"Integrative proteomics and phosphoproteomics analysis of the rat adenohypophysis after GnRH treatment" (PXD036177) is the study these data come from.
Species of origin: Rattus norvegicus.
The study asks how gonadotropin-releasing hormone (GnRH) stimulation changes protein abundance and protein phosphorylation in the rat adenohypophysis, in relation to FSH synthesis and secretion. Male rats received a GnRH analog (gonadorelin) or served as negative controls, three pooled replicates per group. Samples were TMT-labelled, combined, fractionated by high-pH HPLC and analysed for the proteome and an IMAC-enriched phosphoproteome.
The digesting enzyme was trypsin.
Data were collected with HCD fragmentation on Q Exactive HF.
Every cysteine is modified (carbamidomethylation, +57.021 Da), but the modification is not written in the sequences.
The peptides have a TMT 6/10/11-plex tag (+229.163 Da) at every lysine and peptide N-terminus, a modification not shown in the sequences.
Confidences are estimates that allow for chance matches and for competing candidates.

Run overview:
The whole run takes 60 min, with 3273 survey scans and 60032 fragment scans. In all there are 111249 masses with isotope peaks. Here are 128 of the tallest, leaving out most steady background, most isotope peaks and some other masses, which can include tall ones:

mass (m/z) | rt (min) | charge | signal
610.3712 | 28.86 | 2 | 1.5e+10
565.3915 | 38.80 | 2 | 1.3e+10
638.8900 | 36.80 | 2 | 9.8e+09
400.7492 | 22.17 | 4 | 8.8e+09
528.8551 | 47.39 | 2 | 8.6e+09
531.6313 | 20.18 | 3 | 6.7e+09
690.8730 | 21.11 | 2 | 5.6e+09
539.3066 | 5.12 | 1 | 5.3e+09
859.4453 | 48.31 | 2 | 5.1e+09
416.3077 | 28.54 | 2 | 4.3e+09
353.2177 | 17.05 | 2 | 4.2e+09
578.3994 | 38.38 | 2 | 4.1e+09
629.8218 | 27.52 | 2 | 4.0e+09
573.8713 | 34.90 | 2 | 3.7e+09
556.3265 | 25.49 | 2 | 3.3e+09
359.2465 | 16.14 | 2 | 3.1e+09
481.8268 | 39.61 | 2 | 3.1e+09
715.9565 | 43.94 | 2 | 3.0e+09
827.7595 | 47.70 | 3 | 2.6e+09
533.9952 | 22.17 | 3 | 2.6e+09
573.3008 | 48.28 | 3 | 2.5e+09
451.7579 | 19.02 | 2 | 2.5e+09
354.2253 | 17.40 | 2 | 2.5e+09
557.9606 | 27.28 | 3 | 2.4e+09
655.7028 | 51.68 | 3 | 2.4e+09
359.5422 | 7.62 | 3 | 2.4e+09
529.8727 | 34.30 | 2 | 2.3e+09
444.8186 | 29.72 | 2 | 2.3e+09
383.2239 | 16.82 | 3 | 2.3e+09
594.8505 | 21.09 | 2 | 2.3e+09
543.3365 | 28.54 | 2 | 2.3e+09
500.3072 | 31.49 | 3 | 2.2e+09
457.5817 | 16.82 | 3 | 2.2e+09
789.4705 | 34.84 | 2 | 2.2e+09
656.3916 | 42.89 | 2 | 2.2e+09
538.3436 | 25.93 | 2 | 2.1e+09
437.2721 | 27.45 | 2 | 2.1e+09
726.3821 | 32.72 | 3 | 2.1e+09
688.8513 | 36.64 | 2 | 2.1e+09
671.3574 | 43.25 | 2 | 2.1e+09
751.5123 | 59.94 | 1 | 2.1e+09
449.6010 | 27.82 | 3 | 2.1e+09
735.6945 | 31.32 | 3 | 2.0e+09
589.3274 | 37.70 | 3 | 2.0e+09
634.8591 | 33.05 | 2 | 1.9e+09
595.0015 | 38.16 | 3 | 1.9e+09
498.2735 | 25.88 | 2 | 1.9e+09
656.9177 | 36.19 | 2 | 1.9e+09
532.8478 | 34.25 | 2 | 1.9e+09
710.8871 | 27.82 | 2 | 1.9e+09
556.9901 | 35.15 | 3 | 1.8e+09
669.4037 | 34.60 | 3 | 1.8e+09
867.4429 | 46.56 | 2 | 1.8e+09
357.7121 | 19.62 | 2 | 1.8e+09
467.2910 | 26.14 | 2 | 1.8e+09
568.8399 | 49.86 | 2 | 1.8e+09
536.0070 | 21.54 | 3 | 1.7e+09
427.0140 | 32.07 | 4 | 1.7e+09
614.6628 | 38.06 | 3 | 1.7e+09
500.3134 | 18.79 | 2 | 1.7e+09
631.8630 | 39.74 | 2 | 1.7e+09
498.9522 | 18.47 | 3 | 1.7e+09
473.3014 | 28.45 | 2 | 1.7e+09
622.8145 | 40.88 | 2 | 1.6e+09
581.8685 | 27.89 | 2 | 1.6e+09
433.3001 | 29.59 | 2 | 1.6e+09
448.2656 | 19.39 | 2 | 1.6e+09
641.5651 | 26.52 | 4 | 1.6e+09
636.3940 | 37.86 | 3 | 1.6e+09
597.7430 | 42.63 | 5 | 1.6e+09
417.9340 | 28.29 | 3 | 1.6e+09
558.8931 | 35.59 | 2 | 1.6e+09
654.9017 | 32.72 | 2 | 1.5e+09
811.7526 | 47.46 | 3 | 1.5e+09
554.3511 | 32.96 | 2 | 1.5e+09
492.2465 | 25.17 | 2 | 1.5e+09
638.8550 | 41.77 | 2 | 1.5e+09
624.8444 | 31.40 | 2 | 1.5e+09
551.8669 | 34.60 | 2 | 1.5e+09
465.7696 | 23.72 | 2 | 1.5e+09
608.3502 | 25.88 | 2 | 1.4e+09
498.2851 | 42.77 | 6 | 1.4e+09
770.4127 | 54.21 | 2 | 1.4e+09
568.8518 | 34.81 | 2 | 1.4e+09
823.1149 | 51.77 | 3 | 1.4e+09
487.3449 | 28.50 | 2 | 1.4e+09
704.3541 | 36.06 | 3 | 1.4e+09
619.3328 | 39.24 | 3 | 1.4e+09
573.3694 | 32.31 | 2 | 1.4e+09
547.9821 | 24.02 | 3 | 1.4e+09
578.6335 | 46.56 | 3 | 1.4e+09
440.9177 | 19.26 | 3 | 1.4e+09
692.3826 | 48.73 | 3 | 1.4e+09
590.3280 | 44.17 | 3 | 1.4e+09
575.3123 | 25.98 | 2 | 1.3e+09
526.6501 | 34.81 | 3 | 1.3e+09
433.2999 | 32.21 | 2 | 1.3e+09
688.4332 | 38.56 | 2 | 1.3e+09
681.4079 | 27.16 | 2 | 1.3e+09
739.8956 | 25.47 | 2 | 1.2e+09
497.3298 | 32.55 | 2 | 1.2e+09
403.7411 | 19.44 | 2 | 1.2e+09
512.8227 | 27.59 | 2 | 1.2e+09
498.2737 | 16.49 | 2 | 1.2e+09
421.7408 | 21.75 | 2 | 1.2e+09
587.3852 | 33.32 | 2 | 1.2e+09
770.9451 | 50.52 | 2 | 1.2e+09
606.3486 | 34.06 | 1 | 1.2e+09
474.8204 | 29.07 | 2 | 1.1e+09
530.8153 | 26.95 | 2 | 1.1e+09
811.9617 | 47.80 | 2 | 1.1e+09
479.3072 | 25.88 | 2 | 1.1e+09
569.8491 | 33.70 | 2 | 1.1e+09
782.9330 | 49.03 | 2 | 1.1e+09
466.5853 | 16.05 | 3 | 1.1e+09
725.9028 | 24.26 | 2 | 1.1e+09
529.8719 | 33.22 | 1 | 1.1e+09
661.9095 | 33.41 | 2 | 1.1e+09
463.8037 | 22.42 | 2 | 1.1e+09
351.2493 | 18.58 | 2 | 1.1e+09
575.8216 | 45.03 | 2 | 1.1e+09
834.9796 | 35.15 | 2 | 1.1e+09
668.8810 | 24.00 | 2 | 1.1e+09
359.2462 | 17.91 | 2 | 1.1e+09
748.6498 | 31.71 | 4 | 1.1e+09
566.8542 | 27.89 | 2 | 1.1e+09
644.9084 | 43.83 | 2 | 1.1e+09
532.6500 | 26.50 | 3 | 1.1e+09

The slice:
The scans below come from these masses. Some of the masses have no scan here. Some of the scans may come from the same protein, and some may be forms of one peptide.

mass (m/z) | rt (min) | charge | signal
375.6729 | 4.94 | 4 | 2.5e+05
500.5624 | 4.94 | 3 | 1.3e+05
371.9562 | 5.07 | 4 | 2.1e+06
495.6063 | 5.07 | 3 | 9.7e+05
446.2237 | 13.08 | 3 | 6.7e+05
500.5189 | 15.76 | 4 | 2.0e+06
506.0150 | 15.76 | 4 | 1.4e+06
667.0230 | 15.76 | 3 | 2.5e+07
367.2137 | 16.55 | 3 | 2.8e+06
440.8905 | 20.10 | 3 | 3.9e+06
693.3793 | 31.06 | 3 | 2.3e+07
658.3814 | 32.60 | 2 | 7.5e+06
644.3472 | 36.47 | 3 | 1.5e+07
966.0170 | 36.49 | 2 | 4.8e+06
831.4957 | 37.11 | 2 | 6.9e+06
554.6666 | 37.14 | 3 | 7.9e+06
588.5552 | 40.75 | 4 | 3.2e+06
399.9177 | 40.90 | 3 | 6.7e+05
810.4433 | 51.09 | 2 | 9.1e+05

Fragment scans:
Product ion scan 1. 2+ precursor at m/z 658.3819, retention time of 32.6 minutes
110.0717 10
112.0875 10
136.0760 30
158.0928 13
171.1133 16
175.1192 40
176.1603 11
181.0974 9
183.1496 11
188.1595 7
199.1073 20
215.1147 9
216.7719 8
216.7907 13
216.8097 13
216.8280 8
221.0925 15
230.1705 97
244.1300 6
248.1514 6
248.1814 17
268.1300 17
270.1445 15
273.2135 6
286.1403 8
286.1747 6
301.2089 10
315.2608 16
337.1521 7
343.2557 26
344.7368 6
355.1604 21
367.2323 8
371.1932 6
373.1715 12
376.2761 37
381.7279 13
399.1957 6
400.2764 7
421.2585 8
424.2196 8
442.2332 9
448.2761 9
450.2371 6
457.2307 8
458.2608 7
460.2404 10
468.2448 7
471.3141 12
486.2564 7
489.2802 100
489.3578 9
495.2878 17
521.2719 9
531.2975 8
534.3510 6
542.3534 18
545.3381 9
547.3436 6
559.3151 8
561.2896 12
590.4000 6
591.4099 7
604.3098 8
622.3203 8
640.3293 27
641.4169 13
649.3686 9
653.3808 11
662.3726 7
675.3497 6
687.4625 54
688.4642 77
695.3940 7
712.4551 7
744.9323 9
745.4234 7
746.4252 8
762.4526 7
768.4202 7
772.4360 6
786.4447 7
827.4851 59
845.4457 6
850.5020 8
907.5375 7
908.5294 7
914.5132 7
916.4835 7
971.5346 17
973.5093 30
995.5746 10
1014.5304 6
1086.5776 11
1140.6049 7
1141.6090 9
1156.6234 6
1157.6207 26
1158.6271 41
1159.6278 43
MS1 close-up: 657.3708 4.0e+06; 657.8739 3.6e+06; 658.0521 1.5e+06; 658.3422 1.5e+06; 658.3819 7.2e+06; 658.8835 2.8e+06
Sequence: LGAAVADSGIGR (99%)
Protein: Serine/threonine-protein kinase WNK1 (Wnk1, Q9JIH7)
Labelled peaks:
112.0875	imm R-NH3
158.0928	y1-NH3
175.1192	y1
215.1147	y2-NH3
230.1705	cleaved tag
286.1403	internal VAD
315.2608	a1
343.2557	b1
373.1715	internal VADS
400.2764	b2
450.2371	y10-NH3++
471.3141	b3
489.2802	y5
542.3534	b4
604.3098	y6
641.4169	b5
649.3686	prec-H2O++
675.3497	y7
712.4551	b6
827.4851	b7
845.4457	y9
914.5132	b8
916.4835	y10
971.5346	b9
973.5093	y11

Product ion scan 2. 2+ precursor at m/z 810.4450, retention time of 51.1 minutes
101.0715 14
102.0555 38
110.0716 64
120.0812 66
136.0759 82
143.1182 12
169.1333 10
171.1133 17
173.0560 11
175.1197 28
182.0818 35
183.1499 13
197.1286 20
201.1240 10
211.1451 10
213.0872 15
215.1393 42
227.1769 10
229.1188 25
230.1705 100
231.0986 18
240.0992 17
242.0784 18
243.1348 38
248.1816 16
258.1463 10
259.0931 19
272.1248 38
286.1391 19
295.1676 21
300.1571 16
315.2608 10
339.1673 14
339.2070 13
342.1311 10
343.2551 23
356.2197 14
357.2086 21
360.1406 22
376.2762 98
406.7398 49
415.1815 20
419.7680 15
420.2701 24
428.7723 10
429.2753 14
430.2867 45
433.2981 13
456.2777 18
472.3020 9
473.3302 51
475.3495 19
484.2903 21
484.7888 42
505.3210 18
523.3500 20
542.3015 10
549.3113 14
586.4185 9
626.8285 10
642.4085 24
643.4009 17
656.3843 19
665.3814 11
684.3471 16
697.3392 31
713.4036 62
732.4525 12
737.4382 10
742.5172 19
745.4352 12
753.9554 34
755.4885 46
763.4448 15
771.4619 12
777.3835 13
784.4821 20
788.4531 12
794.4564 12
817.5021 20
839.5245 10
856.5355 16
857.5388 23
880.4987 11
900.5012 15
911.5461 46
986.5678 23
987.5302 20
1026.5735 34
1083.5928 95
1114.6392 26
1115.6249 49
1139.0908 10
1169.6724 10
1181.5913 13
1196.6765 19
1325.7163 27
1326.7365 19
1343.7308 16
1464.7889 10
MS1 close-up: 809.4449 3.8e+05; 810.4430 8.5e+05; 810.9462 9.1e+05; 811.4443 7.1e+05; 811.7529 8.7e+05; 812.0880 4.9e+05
Sequence: SLPEGVVDGIEIY (98%)
Protein: Inter-alpha-trypsin inhibitor heavy chain H3 (Itih3, Q63416)
Labelled peaks:
102.0555	imm E
136.0759	imm Y
182.0818	y1
230.1705	cleaved tag
272.1248	internal VDG
286.1391	internal EGV
295.1676	y2
300.1571	internal GIE
356.2197	internal IEI
415.1815	internal DGIE
430.2867	b2
656.3843	b4
713.4036	b5
794.4564	b6-H2O
911.5461	b7
1026.5735	b8
1083.5928	b9
1196.6765	b10
1325.7163	b11

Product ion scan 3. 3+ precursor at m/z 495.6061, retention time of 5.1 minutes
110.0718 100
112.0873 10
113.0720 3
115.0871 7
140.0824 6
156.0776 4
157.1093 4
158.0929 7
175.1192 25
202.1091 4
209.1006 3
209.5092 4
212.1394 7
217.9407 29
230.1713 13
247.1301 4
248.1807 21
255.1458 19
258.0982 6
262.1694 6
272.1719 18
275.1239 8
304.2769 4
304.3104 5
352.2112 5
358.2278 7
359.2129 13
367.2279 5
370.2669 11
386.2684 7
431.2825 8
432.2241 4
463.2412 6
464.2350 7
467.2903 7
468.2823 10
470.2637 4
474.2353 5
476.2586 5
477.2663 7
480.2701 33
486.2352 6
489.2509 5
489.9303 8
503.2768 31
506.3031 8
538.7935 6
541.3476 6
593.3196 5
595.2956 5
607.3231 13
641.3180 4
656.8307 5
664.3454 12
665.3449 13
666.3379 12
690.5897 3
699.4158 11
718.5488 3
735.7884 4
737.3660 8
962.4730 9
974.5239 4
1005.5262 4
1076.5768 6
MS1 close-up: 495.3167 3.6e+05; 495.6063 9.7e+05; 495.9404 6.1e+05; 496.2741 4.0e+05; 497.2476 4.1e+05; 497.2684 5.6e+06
Sequence: HRPQAADAHPR (99%)
Protein: L antigen family member 3 (Ctag2l2, M0R3X9)
Labelled peaks:
110.0718	imm H
112.0873	imm R-NH3
157.1093	y1-H2O
158.0929	y1-NH3
175.1192	y1
230.1713	cleaved tag
255.1458	y2-NH3
262.1694	b2++
272.1719	y2
367.2279	b1
463.2412	y4-NH3
480.2701	y4
489.9303	prec-NH3+++
503.2768	b7++
506.3031	b2-NH3
538.7935	b8++
595.2956	y5
607.3231	b9++
666.3379	y6
737.3660	y7
962.4730	y9
1005.5262	b7
1076.5768	b8

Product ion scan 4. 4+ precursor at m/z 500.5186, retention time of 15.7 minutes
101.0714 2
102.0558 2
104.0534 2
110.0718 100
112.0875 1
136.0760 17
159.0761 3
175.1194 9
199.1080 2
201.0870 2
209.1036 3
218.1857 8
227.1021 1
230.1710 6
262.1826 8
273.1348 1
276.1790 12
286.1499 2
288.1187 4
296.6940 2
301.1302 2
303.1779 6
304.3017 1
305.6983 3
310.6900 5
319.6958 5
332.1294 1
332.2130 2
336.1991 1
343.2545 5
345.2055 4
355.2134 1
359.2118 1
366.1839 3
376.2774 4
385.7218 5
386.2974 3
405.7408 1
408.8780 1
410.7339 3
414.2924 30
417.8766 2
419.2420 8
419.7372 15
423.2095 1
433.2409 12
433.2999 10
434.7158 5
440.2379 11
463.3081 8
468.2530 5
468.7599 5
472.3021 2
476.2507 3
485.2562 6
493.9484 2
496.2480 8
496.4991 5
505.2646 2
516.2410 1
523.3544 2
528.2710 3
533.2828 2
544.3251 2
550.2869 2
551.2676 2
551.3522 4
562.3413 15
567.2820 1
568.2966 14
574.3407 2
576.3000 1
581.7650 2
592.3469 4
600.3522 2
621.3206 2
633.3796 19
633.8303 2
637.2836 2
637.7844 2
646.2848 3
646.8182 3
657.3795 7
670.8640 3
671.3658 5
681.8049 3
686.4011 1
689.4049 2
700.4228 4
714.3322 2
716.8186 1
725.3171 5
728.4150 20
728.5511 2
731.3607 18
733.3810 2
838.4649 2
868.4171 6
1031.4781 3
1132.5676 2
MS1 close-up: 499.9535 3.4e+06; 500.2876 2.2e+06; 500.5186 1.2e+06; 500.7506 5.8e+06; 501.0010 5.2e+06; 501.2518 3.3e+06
Sequence: VSSETHQGPGTPESK (90%)
Protein: Nuclear mitotic apparatus protein 1 (Numa1, F1LW91)
Labelled peaks:
101.0714	imm Q
102.0558	imm E
110.0718	imm H
230.1710	cleaved tag
336.1991	y4-H2O++
345.2055	y4++
376.2774	y1
463.3081	y2
528.2710	b8++
574.3407	y3-H2O
592.3469	y3
633.8303	y10++
646.8182	b11-H2O++
689.4049	y4
733.3810	b5
Likely also present: LAHSAEMYHYQHQR, charge 4, m/z 500.75; its peaks: y1 175.1194, y2 303.1779, b2 414.2924, y3 440.2379, b3 551.3522, y4 568.2966, y5 731.3607, b6 838.4649, y6 868.4171, y7 1031.4781, b8 1132.5676

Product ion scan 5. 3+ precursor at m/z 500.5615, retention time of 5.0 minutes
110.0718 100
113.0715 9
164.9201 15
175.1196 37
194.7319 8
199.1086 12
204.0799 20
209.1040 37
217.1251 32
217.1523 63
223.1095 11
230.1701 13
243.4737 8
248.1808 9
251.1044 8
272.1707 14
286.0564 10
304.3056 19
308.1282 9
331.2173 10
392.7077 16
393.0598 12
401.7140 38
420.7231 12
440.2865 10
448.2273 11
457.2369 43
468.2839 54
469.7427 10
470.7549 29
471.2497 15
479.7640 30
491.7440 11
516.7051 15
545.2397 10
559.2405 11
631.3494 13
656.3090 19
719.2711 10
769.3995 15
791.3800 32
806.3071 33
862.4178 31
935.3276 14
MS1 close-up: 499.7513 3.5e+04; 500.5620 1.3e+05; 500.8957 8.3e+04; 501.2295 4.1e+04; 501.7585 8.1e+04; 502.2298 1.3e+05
Sequence: THPESCSHCR (99%)
Protein: KIAA1328 homolog (Kiaa1328, A0A8I6G470)
Labelled peaks:
110.0718	imm H
175.1196	y1
230.1701	cleaved tag
331.2173	b1
440.2865	a2
468.2839	b2
516.7051	y8++
559.2405	y4
719.2711	y5
806.3071	y6

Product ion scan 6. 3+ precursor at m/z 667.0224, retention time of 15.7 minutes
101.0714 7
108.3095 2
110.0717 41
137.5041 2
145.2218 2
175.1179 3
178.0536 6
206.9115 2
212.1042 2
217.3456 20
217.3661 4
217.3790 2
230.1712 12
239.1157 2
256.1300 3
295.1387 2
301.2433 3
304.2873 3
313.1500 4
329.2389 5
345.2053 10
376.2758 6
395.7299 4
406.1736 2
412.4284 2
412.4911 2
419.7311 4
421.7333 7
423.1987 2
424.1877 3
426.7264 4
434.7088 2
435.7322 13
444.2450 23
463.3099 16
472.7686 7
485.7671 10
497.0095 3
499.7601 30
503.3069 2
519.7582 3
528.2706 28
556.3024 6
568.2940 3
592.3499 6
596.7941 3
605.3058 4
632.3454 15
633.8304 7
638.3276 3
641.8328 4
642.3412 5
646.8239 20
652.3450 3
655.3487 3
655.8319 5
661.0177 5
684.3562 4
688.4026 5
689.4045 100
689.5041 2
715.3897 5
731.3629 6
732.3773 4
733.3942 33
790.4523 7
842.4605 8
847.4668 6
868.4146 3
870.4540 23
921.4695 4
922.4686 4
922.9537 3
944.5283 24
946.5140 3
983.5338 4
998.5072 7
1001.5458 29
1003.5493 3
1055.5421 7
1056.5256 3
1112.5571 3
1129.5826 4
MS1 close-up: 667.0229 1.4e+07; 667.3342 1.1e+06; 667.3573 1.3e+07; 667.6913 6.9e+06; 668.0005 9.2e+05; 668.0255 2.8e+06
The same neutral mass as scan 4, at another charge and at about the same time. Shared peaks include that scan's b5, b8++, y1, y2, y3, y4, y4++ and y10++.
Sequence: VSSETHQGPGTPESK (99%)
Protein: Nuclear mitotic apparatus protein 1 (Numa1, F1LW91)
Labelled peaks:
101.0714	imm Q
110.0717	imm H
212.1042	internal GPG
230.1712	cleaved tag
239.1157	internal TH
256.1300	internal PGT
301.2433	a1
313.1500	internal GPGT
329.2389	b1
345.2053	y4++
376.2758	y1
395.7299	y5++
426.7264	b6-H2O++
435.7322	b6++
463.3099	y2
472.7686	y7++
499.7601	b7++
503.3069	b3
519.7582	b8-NH3++
528.2706	b8++
556.3024	y9-H2O++
592.3499	y3
596.7941	b10-NH3++
605.3058	b10++
632.3454	b4
633.8304	y10++
646.8239	b11-H2O++
655.8319	b11++
661.0177	prec-H2O+++
684.3562	y11++
689.4045	y4
715.3897	b5-H2O
733.3942	b5
790.4523	y5
842.4605	a6
847.4668	y6
870.4540	b6
944.5283	y7
983.5338	y8-H2O
998.5072	b7
1001.5458	y8
1055.5421	b8

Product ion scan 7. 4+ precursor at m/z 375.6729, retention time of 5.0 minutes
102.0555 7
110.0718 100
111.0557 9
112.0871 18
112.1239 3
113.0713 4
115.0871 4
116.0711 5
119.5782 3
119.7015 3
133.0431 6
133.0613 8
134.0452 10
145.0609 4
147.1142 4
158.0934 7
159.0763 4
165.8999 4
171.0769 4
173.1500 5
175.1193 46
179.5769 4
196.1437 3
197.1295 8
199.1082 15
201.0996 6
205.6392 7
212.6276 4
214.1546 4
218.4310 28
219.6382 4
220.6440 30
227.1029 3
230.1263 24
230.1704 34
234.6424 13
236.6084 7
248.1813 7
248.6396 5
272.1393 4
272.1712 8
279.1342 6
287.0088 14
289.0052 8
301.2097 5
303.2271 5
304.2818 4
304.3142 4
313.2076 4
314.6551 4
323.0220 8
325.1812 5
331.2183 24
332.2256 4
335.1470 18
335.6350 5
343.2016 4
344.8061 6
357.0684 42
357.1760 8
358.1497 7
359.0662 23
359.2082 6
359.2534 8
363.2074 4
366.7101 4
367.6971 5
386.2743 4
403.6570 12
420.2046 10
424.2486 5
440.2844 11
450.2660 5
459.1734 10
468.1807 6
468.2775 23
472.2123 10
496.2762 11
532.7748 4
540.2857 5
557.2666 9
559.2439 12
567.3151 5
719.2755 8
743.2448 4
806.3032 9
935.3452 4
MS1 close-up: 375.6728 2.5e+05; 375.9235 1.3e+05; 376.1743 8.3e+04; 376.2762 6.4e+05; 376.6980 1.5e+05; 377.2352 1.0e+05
The same neutral mass as scan 5, at another charge and at about the same time. The peaks in common include that scan's b1, b2, y1, y4, y5 and y6.
Sequence: THPESCSHCR (99%)
Protein: KIAA1328 homolog (Kiaa1328, A0A8I6G470)
Labelled peaks:
102.0555	imm E
110.0718	imm H
112.0871	imm R-NH3
133.0431	imm C(cam)
158.0934	y1-NH3
175.1193	y1
230.1704	cleaved tag
234.6424	b2++
236.6084	y3++
303.2271	a1
331.2183	b1
335.1470	y2
344.8061	y8+++
403.6570	y6++
440.2844	a2
450.2660	b2-H2O
459.1734	y7-H2O++
468.1807	y7++
468.2775	b2
472.2123	y3
559.2439	y4
719.2755	y5
806.3032	y6
935.3452	y7

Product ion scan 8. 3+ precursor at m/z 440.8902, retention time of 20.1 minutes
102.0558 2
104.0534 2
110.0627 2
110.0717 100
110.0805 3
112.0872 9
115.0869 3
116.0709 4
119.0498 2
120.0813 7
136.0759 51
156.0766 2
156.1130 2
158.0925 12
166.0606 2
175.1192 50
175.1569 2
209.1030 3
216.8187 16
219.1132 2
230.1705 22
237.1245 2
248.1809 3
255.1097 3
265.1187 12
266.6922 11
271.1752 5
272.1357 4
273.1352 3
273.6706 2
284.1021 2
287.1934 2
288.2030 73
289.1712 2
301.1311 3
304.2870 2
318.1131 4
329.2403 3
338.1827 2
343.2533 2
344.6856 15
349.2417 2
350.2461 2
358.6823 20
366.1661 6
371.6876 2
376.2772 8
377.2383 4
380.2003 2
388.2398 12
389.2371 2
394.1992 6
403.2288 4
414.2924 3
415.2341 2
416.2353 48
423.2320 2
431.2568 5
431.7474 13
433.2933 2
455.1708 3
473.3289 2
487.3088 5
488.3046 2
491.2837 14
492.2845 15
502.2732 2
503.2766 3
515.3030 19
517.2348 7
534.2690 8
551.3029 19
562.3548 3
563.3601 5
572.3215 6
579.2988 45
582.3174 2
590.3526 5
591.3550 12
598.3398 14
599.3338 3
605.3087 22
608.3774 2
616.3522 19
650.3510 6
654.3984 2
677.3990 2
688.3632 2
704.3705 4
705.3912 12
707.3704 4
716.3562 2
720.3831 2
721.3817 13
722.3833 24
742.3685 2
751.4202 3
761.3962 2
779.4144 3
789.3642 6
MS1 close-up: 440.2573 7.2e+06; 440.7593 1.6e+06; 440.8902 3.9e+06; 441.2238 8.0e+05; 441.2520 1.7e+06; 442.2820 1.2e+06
Sequence: GEYHAMDIR (99%)
Protein: Rieske domain-containing protein (Rfesd, A6I4F6)
Labelled peaks:
102.0558	imm E
104.0534	imm M
110.0717	imm H
112.0872	imm R-NH3
136.0759	imm Y
158.0925	y1-NH3
175.1192	y1
209.1030	internal HA
230.1705	cleaved tag
271.1752	y2-NH3
273.1352	internal YH-CO
287.1934	b1
288.2030	y2
301.1311	internal YH
318.1131	internal AMD
358.6823	b4++
371.6876	y6++
388.2398	a2
394.1992	b5++
403.2288	y3
416.2353	b2
455.1708	internal HAMD
517.2348	b7++
534.2690	y4
551.3029	a3
579.2988	b3
605.3087	y5
688.3632	a4
716.3562	b4
742.3685	y6

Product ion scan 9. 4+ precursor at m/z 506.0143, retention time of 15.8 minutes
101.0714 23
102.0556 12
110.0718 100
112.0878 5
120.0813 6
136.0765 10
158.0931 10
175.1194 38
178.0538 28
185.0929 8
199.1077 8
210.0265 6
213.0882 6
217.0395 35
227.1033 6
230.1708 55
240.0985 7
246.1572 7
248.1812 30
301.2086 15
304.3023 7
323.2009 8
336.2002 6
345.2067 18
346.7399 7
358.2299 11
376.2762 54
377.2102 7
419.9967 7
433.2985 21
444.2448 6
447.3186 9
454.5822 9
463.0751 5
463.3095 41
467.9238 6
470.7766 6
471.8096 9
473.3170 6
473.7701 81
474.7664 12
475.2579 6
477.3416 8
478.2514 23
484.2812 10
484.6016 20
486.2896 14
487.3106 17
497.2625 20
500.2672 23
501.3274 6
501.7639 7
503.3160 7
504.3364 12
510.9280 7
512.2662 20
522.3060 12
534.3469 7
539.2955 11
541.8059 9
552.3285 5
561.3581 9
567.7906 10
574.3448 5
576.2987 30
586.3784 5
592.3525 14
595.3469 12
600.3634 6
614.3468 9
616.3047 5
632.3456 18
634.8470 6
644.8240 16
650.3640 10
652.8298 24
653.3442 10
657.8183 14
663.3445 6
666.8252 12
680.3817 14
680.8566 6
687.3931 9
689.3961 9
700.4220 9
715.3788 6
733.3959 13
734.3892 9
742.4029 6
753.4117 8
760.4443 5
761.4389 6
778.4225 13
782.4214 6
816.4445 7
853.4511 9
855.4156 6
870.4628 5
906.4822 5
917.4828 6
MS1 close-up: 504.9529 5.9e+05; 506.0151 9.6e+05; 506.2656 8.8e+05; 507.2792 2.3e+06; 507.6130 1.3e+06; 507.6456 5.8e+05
Sequence: no peptide assigned

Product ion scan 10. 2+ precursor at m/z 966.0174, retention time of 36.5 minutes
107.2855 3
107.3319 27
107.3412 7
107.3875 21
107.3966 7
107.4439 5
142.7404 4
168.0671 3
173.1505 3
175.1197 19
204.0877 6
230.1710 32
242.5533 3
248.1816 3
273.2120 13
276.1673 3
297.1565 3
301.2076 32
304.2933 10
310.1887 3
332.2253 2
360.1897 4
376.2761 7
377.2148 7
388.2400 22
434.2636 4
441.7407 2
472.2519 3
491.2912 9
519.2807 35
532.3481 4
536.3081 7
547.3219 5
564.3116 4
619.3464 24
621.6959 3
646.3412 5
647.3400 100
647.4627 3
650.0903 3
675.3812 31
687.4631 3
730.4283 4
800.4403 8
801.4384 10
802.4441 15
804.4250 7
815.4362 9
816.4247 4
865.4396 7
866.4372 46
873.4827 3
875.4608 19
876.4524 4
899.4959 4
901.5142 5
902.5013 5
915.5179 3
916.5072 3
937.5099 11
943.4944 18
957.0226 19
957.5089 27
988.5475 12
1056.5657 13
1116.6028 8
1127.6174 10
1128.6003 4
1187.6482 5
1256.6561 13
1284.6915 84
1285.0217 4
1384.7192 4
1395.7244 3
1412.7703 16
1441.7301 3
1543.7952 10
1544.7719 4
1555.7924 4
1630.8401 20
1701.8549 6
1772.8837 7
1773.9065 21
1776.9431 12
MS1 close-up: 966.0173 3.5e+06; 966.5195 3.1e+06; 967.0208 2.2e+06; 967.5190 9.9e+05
Sequence: ASMQPAQIAEGAGITTR (99%)
Protein: Nuclear mitotic apparatus protein 1 (Numa1, F1LW91)
Labelled peaks:
175.1197	y1
230.1710	cleaved tag
273.2120	a1
276.1673	y2
297.1565	internal QPA
301.2076	b1
360.1897	y3-NH3
377.2148	y3
388.2400	b2
491.2912	a3
519.2807	b3
547.3219	y5
619.3464	a4
647.3400	b4
675.3812	y7
804.4250	y8
815.4362	b6
875.4608	y9
943.4944	b7
957.0226	prec-H2O++
957.5089	prec-NH3++
988.5475	y10
1056.5657	b8
1116.6028	y11
1127.6174	b9
1187.6482	y12
1256.6561	b10
1284.6915	y13
1384.7192	b12
1395.7244	y14-NH3
1412.7703	y14
1441.7301	b13
1543.7952	y15
1630.8401	y16

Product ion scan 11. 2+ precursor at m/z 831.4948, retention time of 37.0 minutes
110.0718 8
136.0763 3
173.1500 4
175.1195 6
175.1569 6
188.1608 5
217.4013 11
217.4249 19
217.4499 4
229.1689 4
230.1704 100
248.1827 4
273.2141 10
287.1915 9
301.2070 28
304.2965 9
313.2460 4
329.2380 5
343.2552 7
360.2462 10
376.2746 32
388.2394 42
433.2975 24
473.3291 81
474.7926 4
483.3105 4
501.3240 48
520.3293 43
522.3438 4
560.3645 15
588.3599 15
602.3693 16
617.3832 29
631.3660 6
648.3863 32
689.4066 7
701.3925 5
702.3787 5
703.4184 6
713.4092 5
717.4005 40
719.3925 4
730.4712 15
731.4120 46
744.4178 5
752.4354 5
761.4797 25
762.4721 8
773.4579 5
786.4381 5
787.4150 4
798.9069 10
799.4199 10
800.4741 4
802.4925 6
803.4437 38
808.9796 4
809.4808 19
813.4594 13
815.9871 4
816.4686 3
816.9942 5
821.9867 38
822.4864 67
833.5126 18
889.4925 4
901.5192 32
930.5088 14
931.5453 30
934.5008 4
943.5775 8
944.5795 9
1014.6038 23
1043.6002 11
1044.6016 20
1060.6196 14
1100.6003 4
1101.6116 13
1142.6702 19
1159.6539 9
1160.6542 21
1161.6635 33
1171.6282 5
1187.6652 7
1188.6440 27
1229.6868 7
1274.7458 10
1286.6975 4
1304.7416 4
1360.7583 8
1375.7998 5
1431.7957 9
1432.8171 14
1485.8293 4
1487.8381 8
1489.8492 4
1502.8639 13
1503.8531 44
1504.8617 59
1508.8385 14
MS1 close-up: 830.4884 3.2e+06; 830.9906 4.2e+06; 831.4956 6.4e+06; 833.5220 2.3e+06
Sequence: GTITEVALQSGK (99%)
Protein: COX15 homolog, cytochrome c oxidase assembly protein (Yeast), isoform CRA_a (Cox15, A6JHD6)
Labelled peaks:
230.1704	cleaved tag
287.1915	b1
360.2462	a2
376.2746	y1
388.2394	b2
433.2975	y2
473.3291	a3
483.3105	b3-H2O
501.3240	b3
520.3293	y3
602.3693	b4
631.3660	y4-NH3
648.3863	y4
703.4184	a5
713.4092	b5-H2O
731.4120	b5
761.4797	y5
822.4864	prec-H2O++
901.5192	b7
1014.6038	b8
1043.6002	y8-NH3
1060.6196	y8
1142.6702	b9
1161.6635	y9
1229.6868	b10
1274.7458	y10
1375.7998	y11

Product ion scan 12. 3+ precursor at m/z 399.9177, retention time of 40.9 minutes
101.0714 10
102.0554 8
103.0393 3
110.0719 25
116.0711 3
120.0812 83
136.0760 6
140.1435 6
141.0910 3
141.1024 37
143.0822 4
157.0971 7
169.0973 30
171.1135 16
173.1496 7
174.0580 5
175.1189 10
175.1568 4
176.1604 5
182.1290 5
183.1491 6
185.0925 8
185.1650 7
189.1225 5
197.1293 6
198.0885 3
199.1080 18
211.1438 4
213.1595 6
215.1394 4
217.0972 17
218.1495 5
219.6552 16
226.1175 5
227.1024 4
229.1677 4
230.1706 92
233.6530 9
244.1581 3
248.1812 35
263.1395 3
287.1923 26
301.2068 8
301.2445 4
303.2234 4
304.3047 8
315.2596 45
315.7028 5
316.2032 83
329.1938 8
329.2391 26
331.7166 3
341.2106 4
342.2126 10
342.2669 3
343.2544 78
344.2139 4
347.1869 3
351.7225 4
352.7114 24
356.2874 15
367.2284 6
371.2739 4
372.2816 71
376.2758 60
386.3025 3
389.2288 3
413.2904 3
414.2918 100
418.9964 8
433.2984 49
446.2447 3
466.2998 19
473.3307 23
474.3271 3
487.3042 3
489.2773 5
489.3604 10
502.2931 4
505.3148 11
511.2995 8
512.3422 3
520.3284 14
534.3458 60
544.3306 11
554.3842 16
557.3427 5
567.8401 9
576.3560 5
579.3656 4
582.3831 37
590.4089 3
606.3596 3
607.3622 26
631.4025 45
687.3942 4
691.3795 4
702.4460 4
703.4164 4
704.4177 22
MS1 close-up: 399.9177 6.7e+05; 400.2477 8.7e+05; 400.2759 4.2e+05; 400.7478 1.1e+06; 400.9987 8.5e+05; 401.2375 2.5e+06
Sequence: HVGDALK (35%)
Protein: Transient receptor potential cation channel subfamily M member 7 (Trpm7, Q925B3) (or a close relative), if the peptide is right
Labelled peaks:
110.0719	imm H
230.1706	cleaved tag
233.6530	b2++
367.2284	b1
376.2758	y1
466.2998	b2
489.3604	y2
691.3795	b5-H2O

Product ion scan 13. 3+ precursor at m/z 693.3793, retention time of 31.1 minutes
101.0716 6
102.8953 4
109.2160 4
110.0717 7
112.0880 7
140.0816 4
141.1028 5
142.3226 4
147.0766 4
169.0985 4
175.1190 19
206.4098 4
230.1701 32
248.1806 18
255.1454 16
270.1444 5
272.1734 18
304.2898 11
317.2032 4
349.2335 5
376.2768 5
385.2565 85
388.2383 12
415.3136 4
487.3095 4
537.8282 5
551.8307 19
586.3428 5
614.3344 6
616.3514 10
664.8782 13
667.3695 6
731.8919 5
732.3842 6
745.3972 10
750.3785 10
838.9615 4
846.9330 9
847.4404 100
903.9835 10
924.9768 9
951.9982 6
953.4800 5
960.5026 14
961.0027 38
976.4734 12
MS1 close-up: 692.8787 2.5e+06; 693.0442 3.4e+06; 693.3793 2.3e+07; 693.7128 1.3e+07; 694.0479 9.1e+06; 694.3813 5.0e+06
Sequence: SGLEEKPESYDIPR (99%)
Protein: COX15 homolog, cytochrome c oxidase assembly protein (Yeast), isoform CRA_a (Cox15, A6JHD6)
Labelled peaks:
112.0880	imm R-NH3
175.1190	y1
230.1701	cleaved tag
255.1454	y2-NH3
272.1734	y2
317.2032	b1
385.2565	y3
487.3095	b3
551.8307	b6++
616.3514	b4
664.8782	b8++
667.3695	y9++
731.8919	y10++
745.3972	b5
750.3785	y6
847.4404	b11++
903.9835	b12++
976.4734	y8

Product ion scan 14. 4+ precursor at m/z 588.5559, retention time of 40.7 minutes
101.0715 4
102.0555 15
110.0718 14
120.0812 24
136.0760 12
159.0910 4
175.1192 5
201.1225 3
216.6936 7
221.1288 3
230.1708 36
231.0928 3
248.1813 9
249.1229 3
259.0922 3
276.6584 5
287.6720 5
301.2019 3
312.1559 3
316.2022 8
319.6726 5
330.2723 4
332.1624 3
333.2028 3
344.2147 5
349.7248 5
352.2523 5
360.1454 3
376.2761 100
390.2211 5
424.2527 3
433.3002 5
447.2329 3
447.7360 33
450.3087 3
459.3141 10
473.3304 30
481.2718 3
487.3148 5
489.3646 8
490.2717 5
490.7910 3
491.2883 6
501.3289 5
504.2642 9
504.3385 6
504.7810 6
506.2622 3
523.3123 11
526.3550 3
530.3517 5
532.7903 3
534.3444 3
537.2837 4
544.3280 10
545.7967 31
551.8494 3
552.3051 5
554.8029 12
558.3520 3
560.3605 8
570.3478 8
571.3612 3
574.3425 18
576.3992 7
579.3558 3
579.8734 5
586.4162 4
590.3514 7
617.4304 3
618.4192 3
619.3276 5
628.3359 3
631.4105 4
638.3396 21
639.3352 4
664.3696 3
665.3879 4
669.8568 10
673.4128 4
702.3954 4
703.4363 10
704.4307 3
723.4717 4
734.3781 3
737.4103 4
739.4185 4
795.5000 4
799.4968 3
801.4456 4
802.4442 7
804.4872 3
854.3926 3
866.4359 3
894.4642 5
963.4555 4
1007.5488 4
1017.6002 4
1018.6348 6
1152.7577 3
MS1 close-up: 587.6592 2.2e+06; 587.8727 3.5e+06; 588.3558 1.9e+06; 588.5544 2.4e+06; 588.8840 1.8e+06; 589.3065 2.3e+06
Sequence: GHGALNDLTFTEEVDM(+15.99)K (99%)
Protein: Inter-alpha-trypsin inhibitor heavy chain H3 (Itih3, Q63416)
Labelled peaks:
102.0555	imm E
110.0718	imm H
120.0812	imm F
221.1288	internal TF-CO
230.1708	cleaved tag
249.1229	internal TF
259.0922	internal EE
276.6584	b4++
287.6720	y3-CH4SO++
319.6726	y3++
333.2028	b5++
376.2761	y1
390.2211	b6++
424.2527	b2
447.7360	b7++
459.3141	y2-CH4SO
481.2718	b3
523.3123	y2
545.7967	b9-H2O++
552.3051	b4
554.8029	b9++
574.3425	y3-CH4SO
619.3276	b10-H2O++
628.3359	b10++
638.3396	y3
665.3879	b5
669.8568	b11-H2O++
673.4128	y4-CH4SO
734.3781	b12-H2O++
737.4103	y4
894.4642	b7
1007.5488	b8

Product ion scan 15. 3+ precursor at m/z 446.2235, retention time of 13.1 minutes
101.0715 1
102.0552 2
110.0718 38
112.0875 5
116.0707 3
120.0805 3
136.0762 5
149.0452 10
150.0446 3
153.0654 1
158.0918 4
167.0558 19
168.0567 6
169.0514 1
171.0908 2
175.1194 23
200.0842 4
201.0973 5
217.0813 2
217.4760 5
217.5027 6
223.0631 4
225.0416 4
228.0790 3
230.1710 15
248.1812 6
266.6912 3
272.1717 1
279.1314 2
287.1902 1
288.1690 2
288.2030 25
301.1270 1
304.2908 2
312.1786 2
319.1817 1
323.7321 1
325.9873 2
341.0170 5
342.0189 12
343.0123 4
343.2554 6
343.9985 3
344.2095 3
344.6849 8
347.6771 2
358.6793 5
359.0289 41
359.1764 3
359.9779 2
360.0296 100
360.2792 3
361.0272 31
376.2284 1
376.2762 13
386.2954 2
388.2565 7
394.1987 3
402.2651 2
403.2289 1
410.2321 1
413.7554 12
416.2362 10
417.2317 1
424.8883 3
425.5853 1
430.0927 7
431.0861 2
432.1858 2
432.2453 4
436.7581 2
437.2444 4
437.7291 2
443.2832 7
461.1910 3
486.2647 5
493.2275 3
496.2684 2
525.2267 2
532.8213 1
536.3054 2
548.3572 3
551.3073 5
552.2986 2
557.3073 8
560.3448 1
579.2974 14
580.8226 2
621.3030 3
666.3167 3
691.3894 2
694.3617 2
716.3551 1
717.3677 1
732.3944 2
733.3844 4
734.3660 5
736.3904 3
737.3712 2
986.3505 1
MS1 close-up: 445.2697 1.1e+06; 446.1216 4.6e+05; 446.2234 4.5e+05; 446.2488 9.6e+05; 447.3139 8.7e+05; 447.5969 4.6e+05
Relative to scan 8, this peptide measures about 16.00 Da heavier. Shared peaks include scan 8's b2, b3, b4, b4++, b5++, y1, y2 and y3. Moved by the same mass, divided by the ion's charge: that scan's b7++ to 525.2267, y5 to 621.3030.
Sequence: GEYHAM(+15.99)DIR (99%)
Protein: Rieske domain-containing protein (Rfesd, A6I4F6)
Labelled peaks:
102.0552	imm E
110.0718	imm H
112.0875	imm R-NH3
136.0762	imm Y
158.0918	y1-NH3
175.1194	y1
230.1710	cleaved tag
287.1902	b1
288.2030	y2
358.6793	b4++
394.1987	b5++
403.2289	y3
416.2362	b2
424.8883	prec-CH4SO+++
486.2647	y4-CH4SO
525.2267	b7++
551.3073	a3
557.3073	y5-CH4SO
579.2974	b3
621.3030	y5
694.3617	y6-CH4SO
716.3551	b4

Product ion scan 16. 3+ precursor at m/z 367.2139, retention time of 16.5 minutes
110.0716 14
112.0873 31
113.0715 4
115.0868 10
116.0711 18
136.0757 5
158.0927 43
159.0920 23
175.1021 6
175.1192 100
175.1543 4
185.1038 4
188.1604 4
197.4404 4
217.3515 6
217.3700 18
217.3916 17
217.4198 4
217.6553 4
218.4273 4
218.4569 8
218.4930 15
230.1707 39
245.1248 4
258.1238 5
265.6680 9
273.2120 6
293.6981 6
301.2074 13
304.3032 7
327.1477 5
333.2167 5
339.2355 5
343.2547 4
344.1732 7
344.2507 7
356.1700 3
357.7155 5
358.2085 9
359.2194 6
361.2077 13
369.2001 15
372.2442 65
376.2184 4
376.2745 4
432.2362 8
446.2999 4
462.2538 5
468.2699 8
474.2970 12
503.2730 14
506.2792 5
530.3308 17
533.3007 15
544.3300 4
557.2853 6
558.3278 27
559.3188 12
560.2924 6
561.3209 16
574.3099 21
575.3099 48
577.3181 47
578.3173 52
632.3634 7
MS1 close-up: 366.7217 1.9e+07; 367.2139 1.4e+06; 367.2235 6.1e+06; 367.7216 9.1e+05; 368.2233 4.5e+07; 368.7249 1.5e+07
Sequence: MTAVVHGR (95%)
Protein: Rieske domain-containing protein (Rfesd, A6I4F6)
Labelled peaks:
110.0716	imm H
112.0873	imm R-NH3
158.0927	y1-NH3
175.1192	y1
185.1038	y3++
230.1707	cleaved tag
333.2167	a1
361.2077	b1
369.2001	y3
462.2538	b2
468.2699	y4
533.3007	b3
632.3634	b4

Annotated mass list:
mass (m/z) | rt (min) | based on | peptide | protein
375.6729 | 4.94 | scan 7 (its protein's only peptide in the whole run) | THPESCSHCR | KIAA1328 homolog (A0A8I6G470) (rests on one peptide)
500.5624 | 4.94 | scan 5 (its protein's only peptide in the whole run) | THPESCSHCR | KIAA1328 homolog (A0A8I6G470) (rests on one peptide)
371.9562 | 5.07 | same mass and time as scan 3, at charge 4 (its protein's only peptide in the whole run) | HRPQAADAHPR | Ctag2l2 (rests on one peptide)
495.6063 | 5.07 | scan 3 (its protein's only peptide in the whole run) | HRPQAADAHPR | Ctag2l2 (rests on one peptide)
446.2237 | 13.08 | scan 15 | GEYHAM(+15.99)DIR | Rfesd
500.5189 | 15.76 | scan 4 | VSSETHQGPGTPESK | Numa1
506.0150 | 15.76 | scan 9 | not assigned | -
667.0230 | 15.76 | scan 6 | VSSETHQGPGTPESK | Numa1
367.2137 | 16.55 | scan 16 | MTAVVHGR | Rfesd
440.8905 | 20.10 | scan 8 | GEYHAMDIR | Rfesd
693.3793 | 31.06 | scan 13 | SGLEEKPESYDIPR | Cox15
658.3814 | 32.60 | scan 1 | LGAAVADSGIGR | Wnk1
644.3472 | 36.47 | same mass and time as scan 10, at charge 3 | ASMQPAQIAEGAGITTR | Numa1
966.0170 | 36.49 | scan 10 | ASMQPAQIAEGAGITTR | Numa1
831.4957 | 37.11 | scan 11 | GTITEVALQSGK | Cox15
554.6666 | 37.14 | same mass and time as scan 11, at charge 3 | GTITEVALQSGK | Cox15
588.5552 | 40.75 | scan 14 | GHGALNDLTFTEEVDM(+15.99)K | Itih3
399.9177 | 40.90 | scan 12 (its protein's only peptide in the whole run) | HVGDALK (only a guess) | Trpm7 (or a close relative), if the peptide is right (rests on one peptide)
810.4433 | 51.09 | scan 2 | SLPEGVVDGIEIY | Itih3

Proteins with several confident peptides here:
- Scans 2 and 14: 2 peptides of Inter-alpha-trypsin inhibitor heavy chain H3 (Itih3, Q63416). These scans cover residues 34-46 and 521-537 of its 887 residues.
- Scans 4, 6 and 10: 2 peptides of Nuclear mitotic apparatus protein 1 (Numa1, F1LW91). These scans cover residues 1962-1978 and 1984-1998 of its 2106 residues.
- Scans 8, 15 and 16: 2 peptides of Rieske domain-containing protein (Rfesd, A6I4F6). These scans cover residues 29-36 and 45-53 of its 154 residues.
- Scans 11 and 13: 2 peptides of COX15 homolog, cytochrome c oxidase assembly protein (Yeast), isoform CRA_a (Cox15, A6JHD6). These scans cover residues 48-59 and 208-221 of its 414 residues.